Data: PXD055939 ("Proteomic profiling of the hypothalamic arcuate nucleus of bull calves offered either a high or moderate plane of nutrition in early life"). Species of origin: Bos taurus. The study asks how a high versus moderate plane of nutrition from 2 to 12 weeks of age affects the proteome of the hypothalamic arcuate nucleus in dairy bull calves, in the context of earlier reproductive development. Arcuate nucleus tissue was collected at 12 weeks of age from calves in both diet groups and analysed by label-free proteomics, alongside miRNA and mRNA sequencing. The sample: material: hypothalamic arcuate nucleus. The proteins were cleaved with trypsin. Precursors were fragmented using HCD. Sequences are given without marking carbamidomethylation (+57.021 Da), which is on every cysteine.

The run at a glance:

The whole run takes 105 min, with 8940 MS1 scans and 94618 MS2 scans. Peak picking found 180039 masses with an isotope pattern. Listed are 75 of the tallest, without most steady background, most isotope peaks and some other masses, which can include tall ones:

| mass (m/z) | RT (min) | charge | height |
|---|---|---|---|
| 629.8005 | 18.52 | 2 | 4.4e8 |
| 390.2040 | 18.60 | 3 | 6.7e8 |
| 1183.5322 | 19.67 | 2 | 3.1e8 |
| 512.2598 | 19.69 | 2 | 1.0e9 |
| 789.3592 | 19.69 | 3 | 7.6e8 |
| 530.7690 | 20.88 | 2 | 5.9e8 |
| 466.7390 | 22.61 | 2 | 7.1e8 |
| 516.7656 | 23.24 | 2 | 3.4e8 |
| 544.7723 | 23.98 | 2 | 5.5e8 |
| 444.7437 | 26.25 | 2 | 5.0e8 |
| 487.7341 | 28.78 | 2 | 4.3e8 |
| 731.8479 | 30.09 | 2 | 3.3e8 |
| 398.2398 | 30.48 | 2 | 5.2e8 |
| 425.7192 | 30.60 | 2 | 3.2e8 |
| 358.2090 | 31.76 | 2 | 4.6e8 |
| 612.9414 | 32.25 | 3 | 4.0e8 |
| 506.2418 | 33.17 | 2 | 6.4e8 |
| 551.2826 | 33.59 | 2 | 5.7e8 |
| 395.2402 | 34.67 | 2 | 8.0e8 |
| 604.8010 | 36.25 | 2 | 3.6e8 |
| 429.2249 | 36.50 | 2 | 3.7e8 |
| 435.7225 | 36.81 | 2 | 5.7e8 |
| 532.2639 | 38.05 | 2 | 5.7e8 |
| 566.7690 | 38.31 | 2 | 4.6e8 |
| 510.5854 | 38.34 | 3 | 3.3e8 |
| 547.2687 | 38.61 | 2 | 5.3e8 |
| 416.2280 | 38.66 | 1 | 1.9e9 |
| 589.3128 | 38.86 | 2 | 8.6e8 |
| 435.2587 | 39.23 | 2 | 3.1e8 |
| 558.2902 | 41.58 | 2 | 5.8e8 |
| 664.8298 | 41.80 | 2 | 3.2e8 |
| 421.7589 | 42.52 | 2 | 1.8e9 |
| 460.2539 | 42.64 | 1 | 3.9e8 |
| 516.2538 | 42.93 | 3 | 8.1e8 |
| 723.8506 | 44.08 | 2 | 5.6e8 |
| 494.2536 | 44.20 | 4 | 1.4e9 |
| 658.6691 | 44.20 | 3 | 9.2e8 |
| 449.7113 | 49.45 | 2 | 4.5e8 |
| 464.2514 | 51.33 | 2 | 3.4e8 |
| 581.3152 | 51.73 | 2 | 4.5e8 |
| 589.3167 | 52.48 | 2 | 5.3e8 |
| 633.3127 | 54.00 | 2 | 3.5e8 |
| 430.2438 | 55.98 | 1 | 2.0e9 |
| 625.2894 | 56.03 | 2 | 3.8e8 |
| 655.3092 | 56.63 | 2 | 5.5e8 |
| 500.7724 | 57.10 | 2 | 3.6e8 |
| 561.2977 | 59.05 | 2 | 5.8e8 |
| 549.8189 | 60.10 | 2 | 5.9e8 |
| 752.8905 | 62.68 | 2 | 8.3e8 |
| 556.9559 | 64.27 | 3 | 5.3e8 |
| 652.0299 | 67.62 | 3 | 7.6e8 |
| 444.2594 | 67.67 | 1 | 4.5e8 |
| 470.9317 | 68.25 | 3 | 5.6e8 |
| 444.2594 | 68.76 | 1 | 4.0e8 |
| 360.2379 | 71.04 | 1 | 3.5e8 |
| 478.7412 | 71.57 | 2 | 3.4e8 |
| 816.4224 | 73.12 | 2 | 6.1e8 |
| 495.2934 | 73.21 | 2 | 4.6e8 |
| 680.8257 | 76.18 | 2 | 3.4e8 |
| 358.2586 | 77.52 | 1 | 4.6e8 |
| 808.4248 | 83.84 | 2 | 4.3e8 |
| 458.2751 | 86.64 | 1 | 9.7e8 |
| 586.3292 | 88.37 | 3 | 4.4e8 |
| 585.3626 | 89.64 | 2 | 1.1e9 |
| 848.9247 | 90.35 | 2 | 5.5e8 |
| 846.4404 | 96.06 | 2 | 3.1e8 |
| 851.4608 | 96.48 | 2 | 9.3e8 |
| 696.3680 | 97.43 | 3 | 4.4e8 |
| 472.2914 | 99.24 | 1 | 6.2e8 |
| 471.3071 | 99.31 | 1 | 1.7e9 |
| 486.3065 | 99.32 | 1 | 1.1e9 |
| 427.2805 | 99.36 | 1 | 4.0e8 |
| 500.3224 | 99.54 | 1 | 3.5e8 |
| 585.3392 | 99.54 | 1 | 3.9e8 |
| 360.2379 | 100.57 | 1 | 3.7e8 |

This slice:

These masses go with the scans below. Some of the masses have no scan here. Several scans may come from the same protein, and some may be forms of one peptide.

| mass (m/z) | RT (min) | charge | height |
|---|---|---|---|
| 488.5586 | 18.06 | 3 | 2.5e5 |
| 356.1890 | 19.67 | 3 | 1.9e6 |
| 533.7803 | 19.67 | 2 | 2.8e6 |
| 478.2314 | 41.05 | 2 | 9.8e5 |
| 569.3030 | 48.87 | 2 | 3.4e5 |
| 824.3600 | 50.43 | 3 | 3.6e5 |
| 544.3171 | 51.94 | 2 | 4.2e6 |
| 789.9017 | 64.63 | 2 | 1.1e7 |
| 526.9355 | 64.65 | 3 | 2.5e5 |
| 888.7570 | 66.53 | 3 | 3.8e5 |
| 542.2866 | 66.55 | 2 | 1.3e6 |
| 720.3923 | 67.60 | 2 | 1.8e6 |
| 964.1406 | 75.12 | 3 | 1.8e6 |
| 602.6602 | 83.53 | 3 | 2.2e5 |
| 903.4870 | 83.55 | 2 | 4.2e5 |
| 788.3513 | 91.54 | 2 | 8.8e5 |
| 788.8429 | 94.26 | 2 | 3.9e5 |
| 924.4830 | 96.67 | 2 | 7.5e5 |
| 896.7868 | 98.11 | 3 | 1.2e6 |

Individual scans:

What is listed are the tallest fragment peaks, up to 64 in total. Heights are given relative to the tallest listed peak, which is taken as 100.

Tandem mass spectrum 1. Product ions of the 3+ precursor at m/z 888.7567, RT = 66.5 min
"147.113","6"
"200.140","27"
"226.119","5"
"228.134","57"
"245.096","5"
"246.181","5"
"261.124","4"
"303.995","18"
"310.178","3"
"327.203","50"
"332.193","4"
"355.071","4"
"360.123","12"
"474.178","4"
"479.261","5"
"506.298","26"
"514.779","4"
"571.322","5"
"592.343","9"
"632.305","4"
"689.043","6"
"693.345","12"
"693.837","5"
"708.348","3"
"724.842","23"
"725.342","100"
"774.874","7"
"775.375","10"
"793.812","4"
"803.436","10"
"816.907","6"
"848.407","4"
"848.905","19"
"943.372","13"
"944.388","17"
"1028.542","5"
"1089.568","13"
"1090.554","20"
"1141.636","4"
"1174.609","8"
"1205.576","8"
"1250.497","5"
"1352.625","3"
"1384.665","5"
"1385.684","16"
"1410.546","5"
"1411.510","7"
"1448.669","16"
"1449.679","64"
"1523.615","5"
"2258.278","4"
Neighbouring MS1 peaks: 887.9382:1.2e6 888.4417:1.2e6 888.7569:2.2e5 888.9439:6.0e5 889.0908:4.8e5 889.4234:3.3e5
Matched peaks: 147.113 is y1 | 200.140 is y2-H2O | 332.193 is y3 | 479.261 is b4 | 514.779 is b9²⁺ | 571.322 is b10²⁺ | 592.343 is b5 | 632.305 is y6 | 803.436 is b7 | 1028.542 is b9 | 1141.636 is b10 | 1250.497 is y11 | 1410.546 is y12 | 1523.615 is y13
Candidates:
1. LEHVLPNPQLLCCDNTQNDANAK (probable)
Source protein: SH3-containing GRB2-like protein 3-interacting protein 1 (SGIP1, A0AAA9TPM3)

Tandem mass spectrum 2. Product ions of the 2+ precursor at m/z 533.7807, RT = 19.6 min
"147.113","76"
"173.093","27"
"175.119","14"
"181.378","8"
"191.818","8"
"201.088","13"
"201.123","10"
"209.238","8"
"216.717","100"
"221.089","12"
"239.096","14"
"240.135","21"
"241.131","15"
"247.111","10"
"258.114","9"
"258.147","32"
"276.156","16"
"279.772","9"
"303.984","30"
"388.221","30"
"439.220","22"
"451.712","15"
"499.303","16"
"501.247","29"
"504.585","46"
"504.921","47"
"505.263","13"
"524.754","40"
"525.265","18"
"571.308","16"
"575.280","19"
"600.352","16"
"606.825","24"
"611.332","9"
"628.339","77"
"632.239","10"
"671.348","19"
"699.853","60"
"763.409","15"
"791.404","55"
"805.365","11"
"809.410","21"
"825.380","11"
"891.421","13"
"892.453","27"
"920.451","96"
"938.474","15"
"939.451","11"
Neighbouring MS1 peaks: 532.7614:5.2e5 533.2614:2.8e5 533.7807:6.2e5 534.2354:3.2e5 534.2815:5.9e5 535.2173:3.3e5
Matched peaks: 147.113 is y1 | 241.131 is b2-NH3 | 258.147 is y2-H2O | 276.156 is y2 | 439.220 is y3 | 499.303 is b4 | 525.265 is parent-NH3²⁺ | 600.352 is a5 | 628.339 is b5 | 763.409 is a6 | 791.404 is b6 | 809.410 is y6 | 892.453 is a7 | 920.451 is b7
Candidates:
1. TRIQEYEK (confident)
Source protein: ATP synthase peripheral stalk subunit d, mitochondrial (ATP5PD, P13620)

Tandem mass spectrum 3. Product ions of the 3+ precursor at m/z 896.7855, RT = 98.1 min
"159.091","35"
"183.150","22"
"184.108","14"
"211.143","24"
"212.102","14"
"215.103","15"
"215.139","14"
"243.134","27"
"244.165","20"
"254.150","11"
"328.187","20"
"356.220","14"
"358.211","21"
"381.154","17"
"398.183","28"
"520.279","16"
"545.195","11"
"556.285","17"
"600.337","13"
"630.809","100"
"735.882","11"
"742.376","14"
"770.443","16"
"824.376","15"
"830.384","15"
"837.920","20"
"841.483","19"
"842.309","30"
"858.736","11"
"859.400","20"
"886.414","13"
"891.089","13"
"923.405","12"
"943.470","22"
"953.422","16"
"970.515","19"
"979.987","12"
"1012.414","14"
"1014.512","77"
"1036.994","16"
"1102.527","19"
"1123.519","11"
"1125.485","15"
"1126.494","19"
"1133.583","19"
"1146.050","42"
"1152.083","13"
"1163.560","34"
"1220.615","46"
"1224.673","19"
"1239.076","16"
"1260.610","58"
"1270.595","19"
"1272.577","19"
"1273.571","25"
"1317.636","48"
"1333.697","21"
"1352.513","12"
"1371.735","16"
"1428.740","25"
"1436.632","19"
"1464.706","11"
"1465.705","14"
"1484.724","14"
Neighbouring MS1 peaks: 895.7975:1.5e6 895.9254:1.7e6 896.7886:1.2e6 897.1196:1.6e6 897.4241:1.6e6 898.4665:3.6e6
Matched peaks: 556.285 is b11²⁺ | 630.809 is y11²⁺ | 824.376 is y7 | 830.384 is b8 | 837.920 is y15²⁺ | 943.470 is b9 | 953.422 is y8 | 1014.512 is b10 | 1163.560 is y10 | 1260.610 is y11 | 1317.636 is y12 | 1371.735 is b13 | 1428.740 is b14 | 1464.706 is y13 | 1465.705 is y13 isotope
Candidates:
1. KPSEDTTALAPLFGPPLESAFDEQK (probable)
Source protein: SH3-containing GRB2-like protein 3-interacting protein 1 (SGIP1, A0AAA9TPM3)
Further peaks fit a co-eluting peptide: NPWSMDENLMHISYEAGILENPK (3+, m/z 896.76): 212.102 is b2 | 244.165 is y2 | 358.211 is y3 | 398.183 is b3 | 600.337 is y5 | 770.443 is y7 | 841.483 is y8 | 970.515 is y9 | 1133.583 is y10 | 1220.615 is y11 | 1333.697 is y12

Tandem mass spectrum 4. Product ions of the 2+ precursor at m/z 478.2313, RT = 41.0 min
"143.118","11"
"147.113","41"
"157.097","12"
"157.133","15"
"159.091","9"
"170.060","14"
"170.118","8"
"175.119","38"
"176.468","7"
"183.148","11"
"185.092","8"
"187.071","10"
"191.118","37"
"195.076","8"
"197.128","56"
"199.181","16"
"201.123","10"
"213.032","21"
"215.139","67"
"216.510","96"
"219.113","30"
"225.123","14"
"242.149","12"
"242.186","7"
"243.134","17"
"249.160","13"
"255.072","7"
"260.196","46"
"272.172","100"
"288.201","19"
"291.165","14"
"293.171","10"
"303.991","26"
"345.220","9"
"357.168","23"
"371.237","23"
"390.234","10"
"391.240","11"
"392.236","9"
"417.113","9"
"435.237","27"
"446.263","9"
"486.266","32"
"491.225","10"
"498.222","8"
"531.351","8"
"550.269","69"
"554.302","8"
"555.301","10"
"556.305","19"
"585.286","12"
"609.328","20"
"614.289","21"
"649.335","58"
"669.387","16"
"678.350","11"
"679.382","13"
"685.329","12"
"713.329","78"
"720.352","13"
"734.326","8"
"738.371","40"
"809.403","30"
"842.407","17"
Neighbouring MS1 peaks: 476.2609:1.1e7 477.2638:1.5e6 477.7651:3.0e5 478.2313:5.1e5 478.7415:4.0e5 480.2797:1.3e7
Matched peaks: 175.119 is y1 | 215.139 is a2 | 225.123 is b2-H2O | 243.134 is b2 | 288.201 is y2 | 357.168 is y5²⁺ | 371.237 is y3-CH4SO | 435.237 is y3 | 486.266 is y4-CH4SO | 550.269 is y4 | 649.335 is y5-CH4SO | 713.329 is y5
Candidates:
1. EIYDM(+15.99)IR (confident)
Source protein: Inactive hydroxysteroid dehydrogenase-like protein 1 (HSDL1, A5PJF6)
Further peaks fit a co-eluting peptide: FAEYGEIK (2+, m/z 478.74): 147.113 is y1 | 219.113 is b2 | 260.196 is y2 | 446.263 is y4 | 609.328 is y5 | 738.371 is y6 | 809.403 is y7

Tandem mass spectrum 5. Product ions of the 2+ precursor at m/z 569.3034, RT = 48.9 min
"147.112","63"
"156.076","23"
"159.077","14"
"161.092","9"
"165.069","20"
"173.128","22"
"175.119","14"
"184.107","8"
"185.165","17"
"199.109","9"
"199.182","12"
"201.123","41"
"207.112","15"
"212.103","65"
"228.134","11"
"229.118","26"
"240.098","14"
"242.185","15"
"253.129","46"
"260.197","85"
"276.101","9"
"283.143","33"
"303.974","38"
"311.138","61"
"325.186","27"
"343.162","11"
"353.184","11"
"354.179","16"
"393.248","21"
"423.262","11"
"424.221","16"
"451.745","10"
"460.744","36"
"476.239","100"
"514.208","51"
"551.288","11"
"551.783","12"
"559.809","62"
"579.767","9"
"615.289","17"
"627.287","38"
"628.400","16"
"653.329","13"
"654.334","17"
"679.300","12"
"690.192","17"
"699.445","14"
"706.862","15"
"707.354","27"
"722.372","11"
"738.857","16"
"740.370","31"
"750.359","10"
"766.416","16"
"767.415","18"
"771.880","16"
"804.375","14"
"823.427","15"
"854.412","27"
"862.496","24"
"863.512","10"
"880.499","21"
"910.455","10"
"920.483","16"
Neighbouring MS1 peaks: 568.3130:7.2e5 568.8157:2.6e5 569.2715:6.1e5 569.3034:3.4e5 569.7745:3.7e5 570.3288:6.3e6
Matched peaks: 147.112 is y1 | 212.103 is b2-CH4SO | 242.185 is y2-H2O | 260.197 is y2 | 276.101 is b2 | 628.400 is y6 | 699.445 is y7 | 862.496 is y8
Candidates:
1. M(+15.99)QYATGPLLK (possible)
Source protein: Thioredoxin reductase-like selenoprotein T (SELENOT, A6QP01), if the peptide is right

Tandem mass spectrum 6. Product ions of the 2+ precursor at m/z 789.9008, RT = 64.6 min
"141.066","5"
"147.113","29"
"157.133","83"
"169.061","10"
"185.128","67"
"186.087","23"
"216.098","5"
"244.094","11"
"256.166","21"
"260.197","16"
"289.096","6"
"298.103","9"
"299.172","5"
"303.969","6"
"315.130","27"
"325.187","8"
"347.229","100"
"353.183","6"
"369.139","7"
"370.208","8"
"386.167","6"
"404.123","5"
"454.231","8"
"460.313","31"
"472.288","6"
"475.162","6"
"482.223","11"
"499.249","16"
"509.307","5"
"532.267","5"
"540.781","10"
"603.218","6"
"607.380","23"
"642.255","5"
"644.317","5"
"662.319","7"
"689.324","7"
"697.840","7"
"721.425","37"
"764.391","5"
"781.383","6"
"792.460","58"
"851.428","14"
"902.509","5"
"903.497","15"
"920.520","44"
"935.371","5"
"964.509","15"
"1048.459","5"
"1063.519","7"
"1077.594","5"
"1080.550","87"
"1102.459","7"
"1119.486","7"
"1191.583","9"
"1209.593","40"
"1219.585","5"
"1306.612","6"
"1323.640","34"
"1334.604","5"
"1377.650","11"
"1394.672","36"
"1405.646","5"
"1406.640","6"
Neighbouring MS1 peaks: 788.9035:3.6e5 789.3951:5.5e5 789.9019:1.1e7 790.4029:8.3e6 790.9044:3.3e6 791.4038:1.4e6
Matched peaks: 147.113 is y1 | 157.133 is a2 | 185.128 is b2 | 186.087 is internal AN | 216.098 is internal NE-CO | 244.094 is internal NE | 256.166 is b3 | 260.197 is y2 | 289.096 is internal CQ | 299.172 is internal IAN | 315.130 is internal ANE | 347.229 is y3 | 353.183 is b4-NH3 | 370.208 is b4 | 404.123 is internal NEC | 460.313 is y4 | 475.162 is internal ANEC | 482.223 is b5-NH3 | 499.249 is b5 | 532.267 is y9-NH3²⁺ | 540.781 is y9²⁺ | 607.380 is y5 | 642.255 is b6-NH3 | 662.319 is y11²⁺ | 689.324 is y12-NH3²⁺ | 697.840 is y12²⁺ | 721.425 is y6 | 781.383 is parent-NH3²⁺ | 792.460 is y7 | 902.509 is y8-H2O | 903.497 is y8-NH3 | 920.520 is y8 | 1063.519 is y9-NH3 | 1080.550 is y9 | 1102.459 is b10-NH3 | 1119.486 is b10 | 1191.583 is y10-H2O | 1209.593 is y10 | 1306.612 is y11-NH3 | 1323.640 is y11 | 1377.650 is y12-NH3 | 1394.672 is y12
Candidates:
1. AIANECQANFISIK (confident)
Source protein: Transitional endoplasmic reticulum ATPase (VCP, Q3ZBT1)

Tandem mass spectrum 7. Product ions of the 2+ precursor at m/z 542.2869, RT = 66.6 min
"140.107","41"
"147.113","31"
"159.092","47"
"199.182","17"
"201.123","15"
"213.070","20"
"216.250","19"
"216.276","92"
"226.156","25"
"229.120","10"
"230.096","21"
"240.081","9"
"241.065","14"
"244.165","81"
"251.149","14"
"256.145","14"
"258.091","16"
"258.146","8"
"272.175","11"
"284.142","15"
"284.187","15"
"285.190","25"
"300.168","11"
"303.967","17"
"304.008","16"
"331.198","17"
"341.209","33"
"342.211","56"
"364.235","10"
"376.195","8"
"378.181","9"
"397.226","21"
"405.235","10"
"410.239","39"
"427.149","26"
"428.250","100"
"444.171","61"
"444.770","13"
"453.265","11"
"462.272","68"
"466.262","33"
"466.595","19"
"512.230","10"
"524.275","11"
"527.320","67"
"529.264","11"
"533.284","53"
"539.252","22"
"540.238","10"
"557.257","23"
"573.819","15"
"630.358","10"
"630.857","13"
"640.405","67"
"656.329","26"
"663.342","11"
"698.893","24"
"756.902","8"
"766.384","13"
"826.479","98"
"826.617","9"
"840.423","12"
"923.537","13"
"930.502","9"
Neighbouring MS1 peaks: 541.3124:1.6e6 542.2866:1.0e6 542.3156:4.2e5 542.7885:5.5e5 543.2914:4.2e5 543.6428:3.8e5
Matched peaks: 147.113 is y1 | 159.092 is W immonium | 226.156 is y2-H2O | 230.096 is a2 | 240.081 is b2-H2O | 244.165 is y2 | 256.145 is internal PW-CO | 258.091 is b2 | 284.142 is internal PW | 331.198 is y3 | 397.226 is internal PWL | 405.235 is y7-NH3²⁺ | 410.239 is y4-H2O | 428.250 is y4 | 444.171 is b3 | 453.265 is y8-H2O²⁺ | 462.272 is y8²⁺ | 527.320 is y5 | 529.264 is a4 | 533.284 is parent-H2O²⁺ | 557.257 is b4 | 640.405 is y6 | 656.329 is b5 | 826.479 is y7 | 923.537 is y8
Candidates:
1. CPWLVPSPK (confident)
Source protein: Inactive hydroxysteroid dehydrogenase-like protein 1 (HSDL1, A5PJF6)

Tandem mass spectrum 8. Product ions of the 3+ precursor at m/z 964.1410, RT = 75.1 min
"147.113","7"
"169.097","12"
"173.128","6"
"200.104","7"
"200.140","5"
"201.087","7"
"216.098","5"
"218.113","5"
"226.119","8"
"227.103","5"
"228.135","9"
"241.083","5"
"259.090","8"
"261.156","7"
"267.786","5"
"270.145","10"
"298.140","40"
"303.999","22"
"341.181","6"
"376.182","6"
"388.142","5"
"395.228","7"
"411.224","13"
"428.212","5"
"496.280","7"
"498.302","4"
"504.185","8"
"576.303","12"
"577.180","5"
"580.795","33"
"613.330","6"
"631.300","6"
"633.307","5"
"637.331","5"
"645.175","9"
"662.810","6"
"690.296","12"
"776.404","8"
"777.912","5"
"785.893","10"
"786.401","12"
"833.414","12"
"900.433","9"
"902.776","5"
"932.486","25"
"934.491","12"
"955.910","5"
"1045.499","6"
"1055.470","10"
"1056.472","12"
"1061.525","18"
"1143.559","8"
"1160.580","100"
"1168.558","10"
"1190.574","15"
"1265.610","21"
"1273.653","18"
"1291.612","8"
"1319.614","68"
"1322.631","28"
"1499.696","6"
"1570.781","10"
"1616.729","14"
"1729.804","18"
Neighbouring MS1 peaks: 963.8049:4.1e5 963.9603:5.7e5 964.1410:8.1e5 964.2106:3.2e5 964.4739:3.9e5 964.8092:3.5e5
Matched peaks: none
Candidates: unidentified

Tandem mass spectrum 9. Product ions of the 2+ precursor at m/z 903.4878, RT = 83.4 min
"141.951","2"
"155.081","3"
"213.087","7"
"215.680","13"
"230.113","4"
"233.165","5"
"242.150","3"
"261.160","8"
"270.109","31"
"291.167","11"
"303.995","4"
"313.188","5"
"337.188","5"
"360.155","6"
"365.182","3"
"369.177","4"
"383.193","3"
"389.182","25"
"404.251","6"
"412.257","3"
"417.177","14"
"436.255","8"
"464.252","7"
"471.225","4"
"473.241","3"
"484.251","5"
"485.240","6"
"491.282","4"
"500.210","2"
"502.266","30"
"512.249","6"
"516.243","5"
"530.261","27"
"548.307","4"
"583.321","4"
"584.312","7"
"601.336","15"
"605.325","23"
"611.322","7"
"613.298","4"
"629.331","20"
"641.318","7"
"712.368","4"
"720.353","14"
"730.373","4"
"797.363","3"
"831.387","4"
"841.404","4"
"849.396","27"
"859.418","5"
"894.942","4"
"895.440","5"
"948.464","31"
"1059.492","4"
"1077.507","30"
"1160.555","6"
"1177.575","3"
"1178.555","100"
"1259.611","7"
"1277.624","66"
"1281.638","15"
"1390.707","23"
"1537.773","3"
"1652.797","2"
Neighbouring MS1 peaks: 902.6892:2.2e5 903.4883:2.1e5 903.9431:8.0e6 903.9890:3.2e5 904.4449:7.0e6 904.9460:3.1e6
Matched peaks: 242.150 is b2 | 313.188 is b3 | 412.257 is b4 | 641.318 is y11²⁺ | 1281.638 is y11
Candidates:
1. LQAVLPPAVWNADQQR (probable)
Source protein: SH3-containing GRB2-like protein 3-interacting protein 1 (SGIP1, A0AAA9TPM3)
Further peaks fit a co-eluting peptide: GPDFLVTEVENGGSLGSK (2+, m/z 903.45): 155.081 is b2 | 270.109 is b3 | 291.167 is y3 | 404.251 is y4 | 417.177 is b4 | 491.282 is y5 | 530.261 is b5 | 548.307 is y6 | 605.325 is y7 | 629.331 is b6 | 859.418 is b8 | 1177.575 is y12

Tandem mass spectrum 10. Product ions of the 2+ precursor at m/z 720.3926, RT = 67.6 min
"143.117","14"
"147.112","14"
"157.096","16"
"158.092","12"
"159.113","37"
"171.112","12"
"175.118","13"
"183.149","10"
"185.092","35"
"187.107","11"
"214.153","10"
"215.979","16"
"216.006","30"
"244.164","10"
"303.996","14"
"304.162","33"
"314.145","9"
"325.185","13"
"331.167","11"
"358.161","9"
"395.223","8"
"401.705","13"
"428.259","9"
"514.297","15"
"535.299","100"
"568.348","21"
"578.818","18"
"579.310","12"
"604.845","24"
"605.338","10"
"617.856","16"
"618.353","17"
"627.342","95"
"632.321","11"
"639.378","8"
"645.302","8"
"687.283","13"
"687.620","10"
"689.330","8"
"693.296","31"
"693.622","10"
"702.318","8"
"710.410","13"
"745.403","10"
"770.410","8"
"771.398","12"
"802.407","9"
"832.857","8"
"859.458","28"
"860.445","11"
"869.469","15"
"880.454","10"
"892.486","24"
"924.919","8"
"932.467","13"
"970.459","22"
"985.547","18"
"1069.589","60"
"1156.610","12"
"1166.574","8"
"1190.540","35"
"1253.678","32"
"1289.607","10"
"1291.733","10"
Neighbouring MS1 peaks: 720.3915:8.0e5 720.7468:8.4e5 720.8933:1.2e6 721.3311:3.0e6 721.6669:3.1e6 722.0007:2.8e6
Matched peaks: 147.112 is y1 | 159.113 is a2 | 187.107 is b2 | 325.185 is internal PLN | 358.161 is internal EEV | 535.299 is y9²⁺ | 578.818 is y10²⁺ | 627.342 is y11²⁺ | 632.321 is y5 | 745.403 is y6 | 859.458 is y7 | 1069.589 is y9 | 1156.610 is y10 | 1253.678 is y11
Candidates:
1. SVPSPLNLEEVQK (confident)
Source protein: SH3-containing GRB2-like protein 3-interacting protein 1 (SGIP1, A0AAA9TPM3)
Further peaks fit a co-eluting peptide: NAQAIEDMVGYAQETQHEK (3+, m/z 721.33): 314.145 is b3 | 970.459 is y8 | 1190.540 is y10 | 1289.607 is y11

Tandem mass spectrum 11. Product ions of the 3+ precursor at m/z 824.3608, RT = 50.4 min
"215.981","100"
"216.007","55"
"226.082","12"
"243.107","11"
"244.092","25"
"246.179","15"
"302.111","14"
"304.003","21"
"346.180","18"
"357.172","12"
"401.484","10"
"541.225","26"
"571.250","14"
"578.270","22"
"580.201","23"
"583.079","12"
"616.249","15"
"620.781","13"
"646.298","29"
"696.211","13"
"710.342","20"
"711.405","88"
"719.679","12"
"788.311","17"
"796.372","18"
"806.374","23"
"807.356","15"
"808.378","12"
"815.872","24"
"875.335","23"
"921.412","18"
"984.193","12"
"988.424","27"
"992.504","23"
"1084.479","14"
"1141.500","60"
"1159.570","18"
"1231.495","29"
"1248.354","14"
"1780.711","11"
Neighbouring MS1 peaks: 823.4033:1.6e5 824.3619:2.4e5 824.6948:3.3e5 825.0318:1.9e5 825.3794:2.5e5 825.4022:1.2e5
Matched peaks: none
Candidates: unknown

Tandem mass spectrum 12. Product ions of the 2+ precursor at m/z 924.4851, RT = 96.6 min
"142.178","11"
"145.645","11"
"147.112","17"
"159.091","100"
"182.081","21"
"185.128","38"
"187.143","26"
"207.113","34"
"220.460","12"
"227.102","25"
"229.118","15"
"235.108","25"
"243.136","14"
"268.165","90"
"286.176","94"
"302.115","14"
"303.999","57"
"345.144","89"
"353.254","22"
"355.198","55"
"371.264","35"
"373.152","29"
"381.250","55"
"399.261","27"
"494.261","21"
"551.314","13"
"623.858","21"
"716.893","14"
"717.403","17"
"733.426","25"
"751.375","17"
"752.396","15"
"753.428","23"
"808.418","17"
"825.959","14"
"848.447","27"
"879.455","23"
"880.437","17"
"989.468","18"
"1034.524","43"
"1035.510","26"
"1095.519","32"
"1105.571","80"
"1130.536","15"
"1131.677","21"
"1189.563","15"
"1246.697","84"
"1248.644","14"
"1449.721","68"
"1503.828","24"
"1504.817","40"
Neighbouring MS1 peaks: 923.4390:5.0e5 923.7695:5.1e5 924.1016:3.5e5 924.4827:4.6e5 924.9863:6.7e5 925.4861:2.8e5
Matched peaks: 159.091 is W immonium | 182.081 is y1 | 185.128 is b2 | 207.113 is internal AY-CO | 227.102 is internal PE | 229.118 is internal ID | 235.108 is internal AY | 268.165 is b3-H2O | 286.176 is b3 | 302.115 is internal DW | 345.144 is y2 | 355.198 is internal PEK | 371.264 is a4 | 373.152 is internal DWA | 381.250 is b4-H2O | 399.261 is b4 | 494.261 is internal PPAID | 623.858 is b12²⁺ | 716.893 is b13²⁺ | 1095.519 is y9 | 1131.677 is b11 | 1246.697 is b12 | 1449.721 is y12 | 1503.828 is b14
Candidates:
1. LATLPEKPPAIDWAYY (confident)
Source protein: ATP synthase peripheral stalk subunit d, mitochondrial (ATP5PD, P13620)

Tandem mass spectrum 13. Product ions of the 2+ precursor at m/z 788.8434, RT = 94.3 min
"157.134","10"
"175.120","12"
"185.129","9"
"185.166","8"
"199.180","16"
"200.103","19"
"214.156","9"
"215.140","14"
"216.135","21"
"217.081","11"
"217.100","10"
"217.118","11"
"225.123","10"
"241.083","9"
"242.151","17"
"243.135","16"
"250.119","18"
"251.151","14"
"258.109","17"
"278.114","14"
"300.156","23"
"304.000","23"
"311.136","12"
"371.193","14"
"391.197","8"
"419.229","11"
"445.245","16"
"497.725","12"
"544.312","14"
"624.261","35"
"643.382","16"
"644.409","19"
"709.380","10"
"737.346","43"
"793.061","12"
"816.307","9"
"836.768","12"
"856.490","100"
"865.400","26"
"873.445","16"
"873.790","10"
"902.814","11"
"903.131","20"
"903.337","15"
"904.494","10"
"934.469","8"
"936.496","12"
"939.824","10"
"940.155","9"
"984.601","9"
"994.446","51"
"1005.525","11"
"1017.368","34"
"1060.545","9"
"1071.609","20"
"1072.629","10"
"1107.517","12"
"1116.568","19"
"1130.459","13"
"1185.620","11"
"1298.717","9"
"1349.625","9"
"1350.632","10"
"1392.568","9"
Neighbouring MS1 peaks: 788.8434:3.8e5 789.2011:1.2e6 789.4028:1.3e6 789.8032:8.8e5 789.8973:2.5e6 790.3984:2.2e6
Matched peaks: none
Candidates: no peptide assigned

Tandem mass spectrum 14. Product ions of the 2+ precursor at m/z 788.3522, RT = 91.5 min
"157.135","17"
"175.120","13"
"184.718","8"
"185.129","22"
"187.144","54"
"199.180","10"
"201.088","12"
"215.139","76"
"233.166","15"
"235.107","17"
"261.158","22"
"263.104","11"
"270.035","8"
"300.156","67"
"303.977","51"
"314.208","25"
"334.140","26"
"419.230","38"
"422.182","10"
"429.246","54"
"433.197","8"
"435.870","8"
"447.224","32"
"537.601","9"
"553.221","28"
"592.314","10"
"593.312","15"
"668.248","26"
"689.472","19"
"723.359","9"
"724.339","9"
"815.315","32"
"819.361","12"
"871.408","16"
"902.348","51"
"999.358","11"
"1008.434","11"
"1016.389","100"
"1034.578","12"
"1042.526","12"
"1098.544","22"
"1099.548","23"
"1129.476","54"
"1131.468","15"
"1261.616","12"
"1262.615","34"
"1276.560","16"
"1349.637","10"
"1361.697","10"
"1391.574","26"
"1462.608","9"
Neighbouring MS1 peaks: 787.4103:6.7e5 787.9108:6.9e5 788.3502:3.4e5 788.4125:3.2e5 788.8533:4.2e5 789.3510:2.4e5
Matched peaks: 157.135 is a2 | 175.120 is y1 | 185.129 is b2 | 233.166 is internal FL-CO | 235.107 is internal SF | 261.158 is internal FL | 263.104 is internal DF | 300.156 is b3 | 334.140 is internal ADF | 419.230 is a4 | 422.182 is y3 | 447.224 is b4 | 553.221 is y4 | 668.248 is y5 | 815.315 is y6 | 902.348 is y7 | 999.358 is y8-NH3 | 1016.389 is y8 | 1129.476 is y9 | 1391.574 is y11 | 1462.608 is y12
Candidates:
1. IADFLNSFDMSCR (confident)
Source protein: Protein BRICK1 (BRK1, A8YXX8)

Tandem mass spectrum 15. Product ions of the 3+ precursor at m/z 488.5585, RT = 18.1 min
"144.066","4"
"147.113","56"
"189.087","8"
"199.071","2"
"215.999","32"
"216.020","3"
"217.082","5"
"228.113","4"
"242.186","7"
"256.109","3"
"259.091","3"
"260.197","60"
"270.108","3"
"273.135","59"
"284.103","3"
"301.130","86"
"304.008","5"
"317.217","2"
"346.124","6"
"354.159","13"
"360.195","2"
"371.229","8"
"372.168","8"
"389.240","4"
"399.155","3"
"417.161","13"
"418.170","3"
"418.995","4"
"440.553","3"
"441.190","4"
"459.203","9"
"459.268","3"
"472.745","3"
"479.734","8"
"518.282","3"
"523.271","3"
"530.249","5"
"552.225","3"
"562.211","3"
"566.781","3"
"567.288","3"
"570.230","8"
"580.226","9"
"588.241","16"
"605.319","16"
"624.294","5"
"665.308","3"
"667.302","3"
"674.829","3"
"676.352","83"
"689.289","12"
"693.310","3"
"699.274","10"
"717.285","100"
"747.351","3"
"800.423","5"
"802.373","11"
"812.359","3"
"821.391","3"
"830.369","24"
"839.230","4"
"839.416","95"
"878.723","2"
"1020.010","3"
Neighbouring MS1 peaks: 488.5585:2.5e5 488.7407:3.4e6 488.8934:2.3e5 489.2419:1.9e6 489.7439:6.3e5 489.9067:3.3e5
Matched peaks: 147.113 is y1 | 189.087 is a2 | 199.071 is b2-H2O | 217.082 is b2 | 242.186 is y2-H2O | 260.197 is y2 | 317.217 is y3 | 472.745 is y9²⁺ | 523.271 is y10²⁺ | 566.781 is y11²⁺ | 624.294 is y12²⁺ | 674.829 is y13²⁺ | 800.423 is y7
Candidates:
1. DTDSTGSPDRDGIK (confident)
Source protein: a variant or close relative of SH3-containing GRB2-like protein 3-interacting protein 1 (SGIP1, A0AAA9TPM3)
Further peaks fit a co-eluting peptide: HYASEEIK (2+, m/z 488.74): 301.130 is b2 | 372.168 is b3 | 389.240 is y3 | 518.282 is y4 | 588.241 is b5 | 605.319 is y5 | 676.352 is y6 | 717.285 is b6 | 830.369 is b7 | 839.416 is y7

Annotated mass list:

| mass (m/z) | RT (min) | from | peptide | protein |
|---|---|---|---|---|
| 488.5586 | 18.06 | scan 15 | DTDSTGSPDRDGIK | a variant or close relative of SGIP1 |
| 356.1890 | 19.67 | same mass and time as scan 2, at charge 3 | TRIQEYEK | ATP5PD |
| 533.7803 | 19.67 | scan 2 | TRIQEYEK | ATP5PD |
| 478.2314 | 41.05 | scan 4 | EIYDM(+15.99)IR | HSDL1 |
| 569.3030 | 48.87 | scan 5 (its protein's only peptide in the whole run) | M(+15.99)QYATGPLLK (uncertain) | SELENOT, if the peptide is right (rests on one peptide) |
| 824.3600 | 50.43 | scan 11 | no label | - |
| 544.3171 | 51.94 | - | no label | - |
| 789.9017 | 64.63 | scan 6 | AIANECQANFISIK | VCP |
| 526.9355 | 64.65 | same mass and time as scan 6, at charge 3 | AIANECQANFISIK | VCP |
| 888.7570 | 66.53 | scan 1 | LEHVLPNPQLLCCDNTQNDANAK | SGIP1 |
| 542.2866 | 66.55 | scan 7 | CPWLVPSPK | HSDL1 |
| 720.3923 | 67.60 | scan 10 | SVPSPLNLEEVQK | SGIP1 |
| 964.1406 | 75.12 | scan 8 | no label | - |
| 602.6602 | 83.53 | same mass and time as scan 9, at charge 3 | LQAVLPPAVWNADQQR | SGIP1 |
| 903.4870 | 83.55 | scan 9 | LQAVLPPAVWNADQQR | SGIP1 |
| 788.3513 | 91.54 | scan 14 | IADFLNSFDMSCR | BRK1 |
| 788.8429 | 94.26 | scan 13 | no label | - |
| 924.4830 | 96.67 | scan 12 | LATLPEKPPAIDWAYY | ATP5PD |
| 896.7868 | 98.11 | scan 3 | KPSEDTTALAPLFGPPLESAFDEQK | SGIP1 |

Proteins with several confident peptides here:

- Scans 1, 3, 9, 10 and 15: 5 peptides of SH3-containing GRB2-like protein 3-interacting protein 1 (SGIP1, A0AAA9TPM3) or of its close relatives.
- Scans 2 and 12: 2 peptides of ATP synthase peripheral stalk subunit d, mitochondrial (ATP5PD, P13620). These scans cover residues 42-57 and 110-117 of its 161 residues.
- Scans 4 and 7: 2 peptides of Inactive hydroxysteroid dehydrogenase-like protein 1 (HSDL1, A5PJF6). These scans cover residues 131-137 and 265-273 of its 330 residues.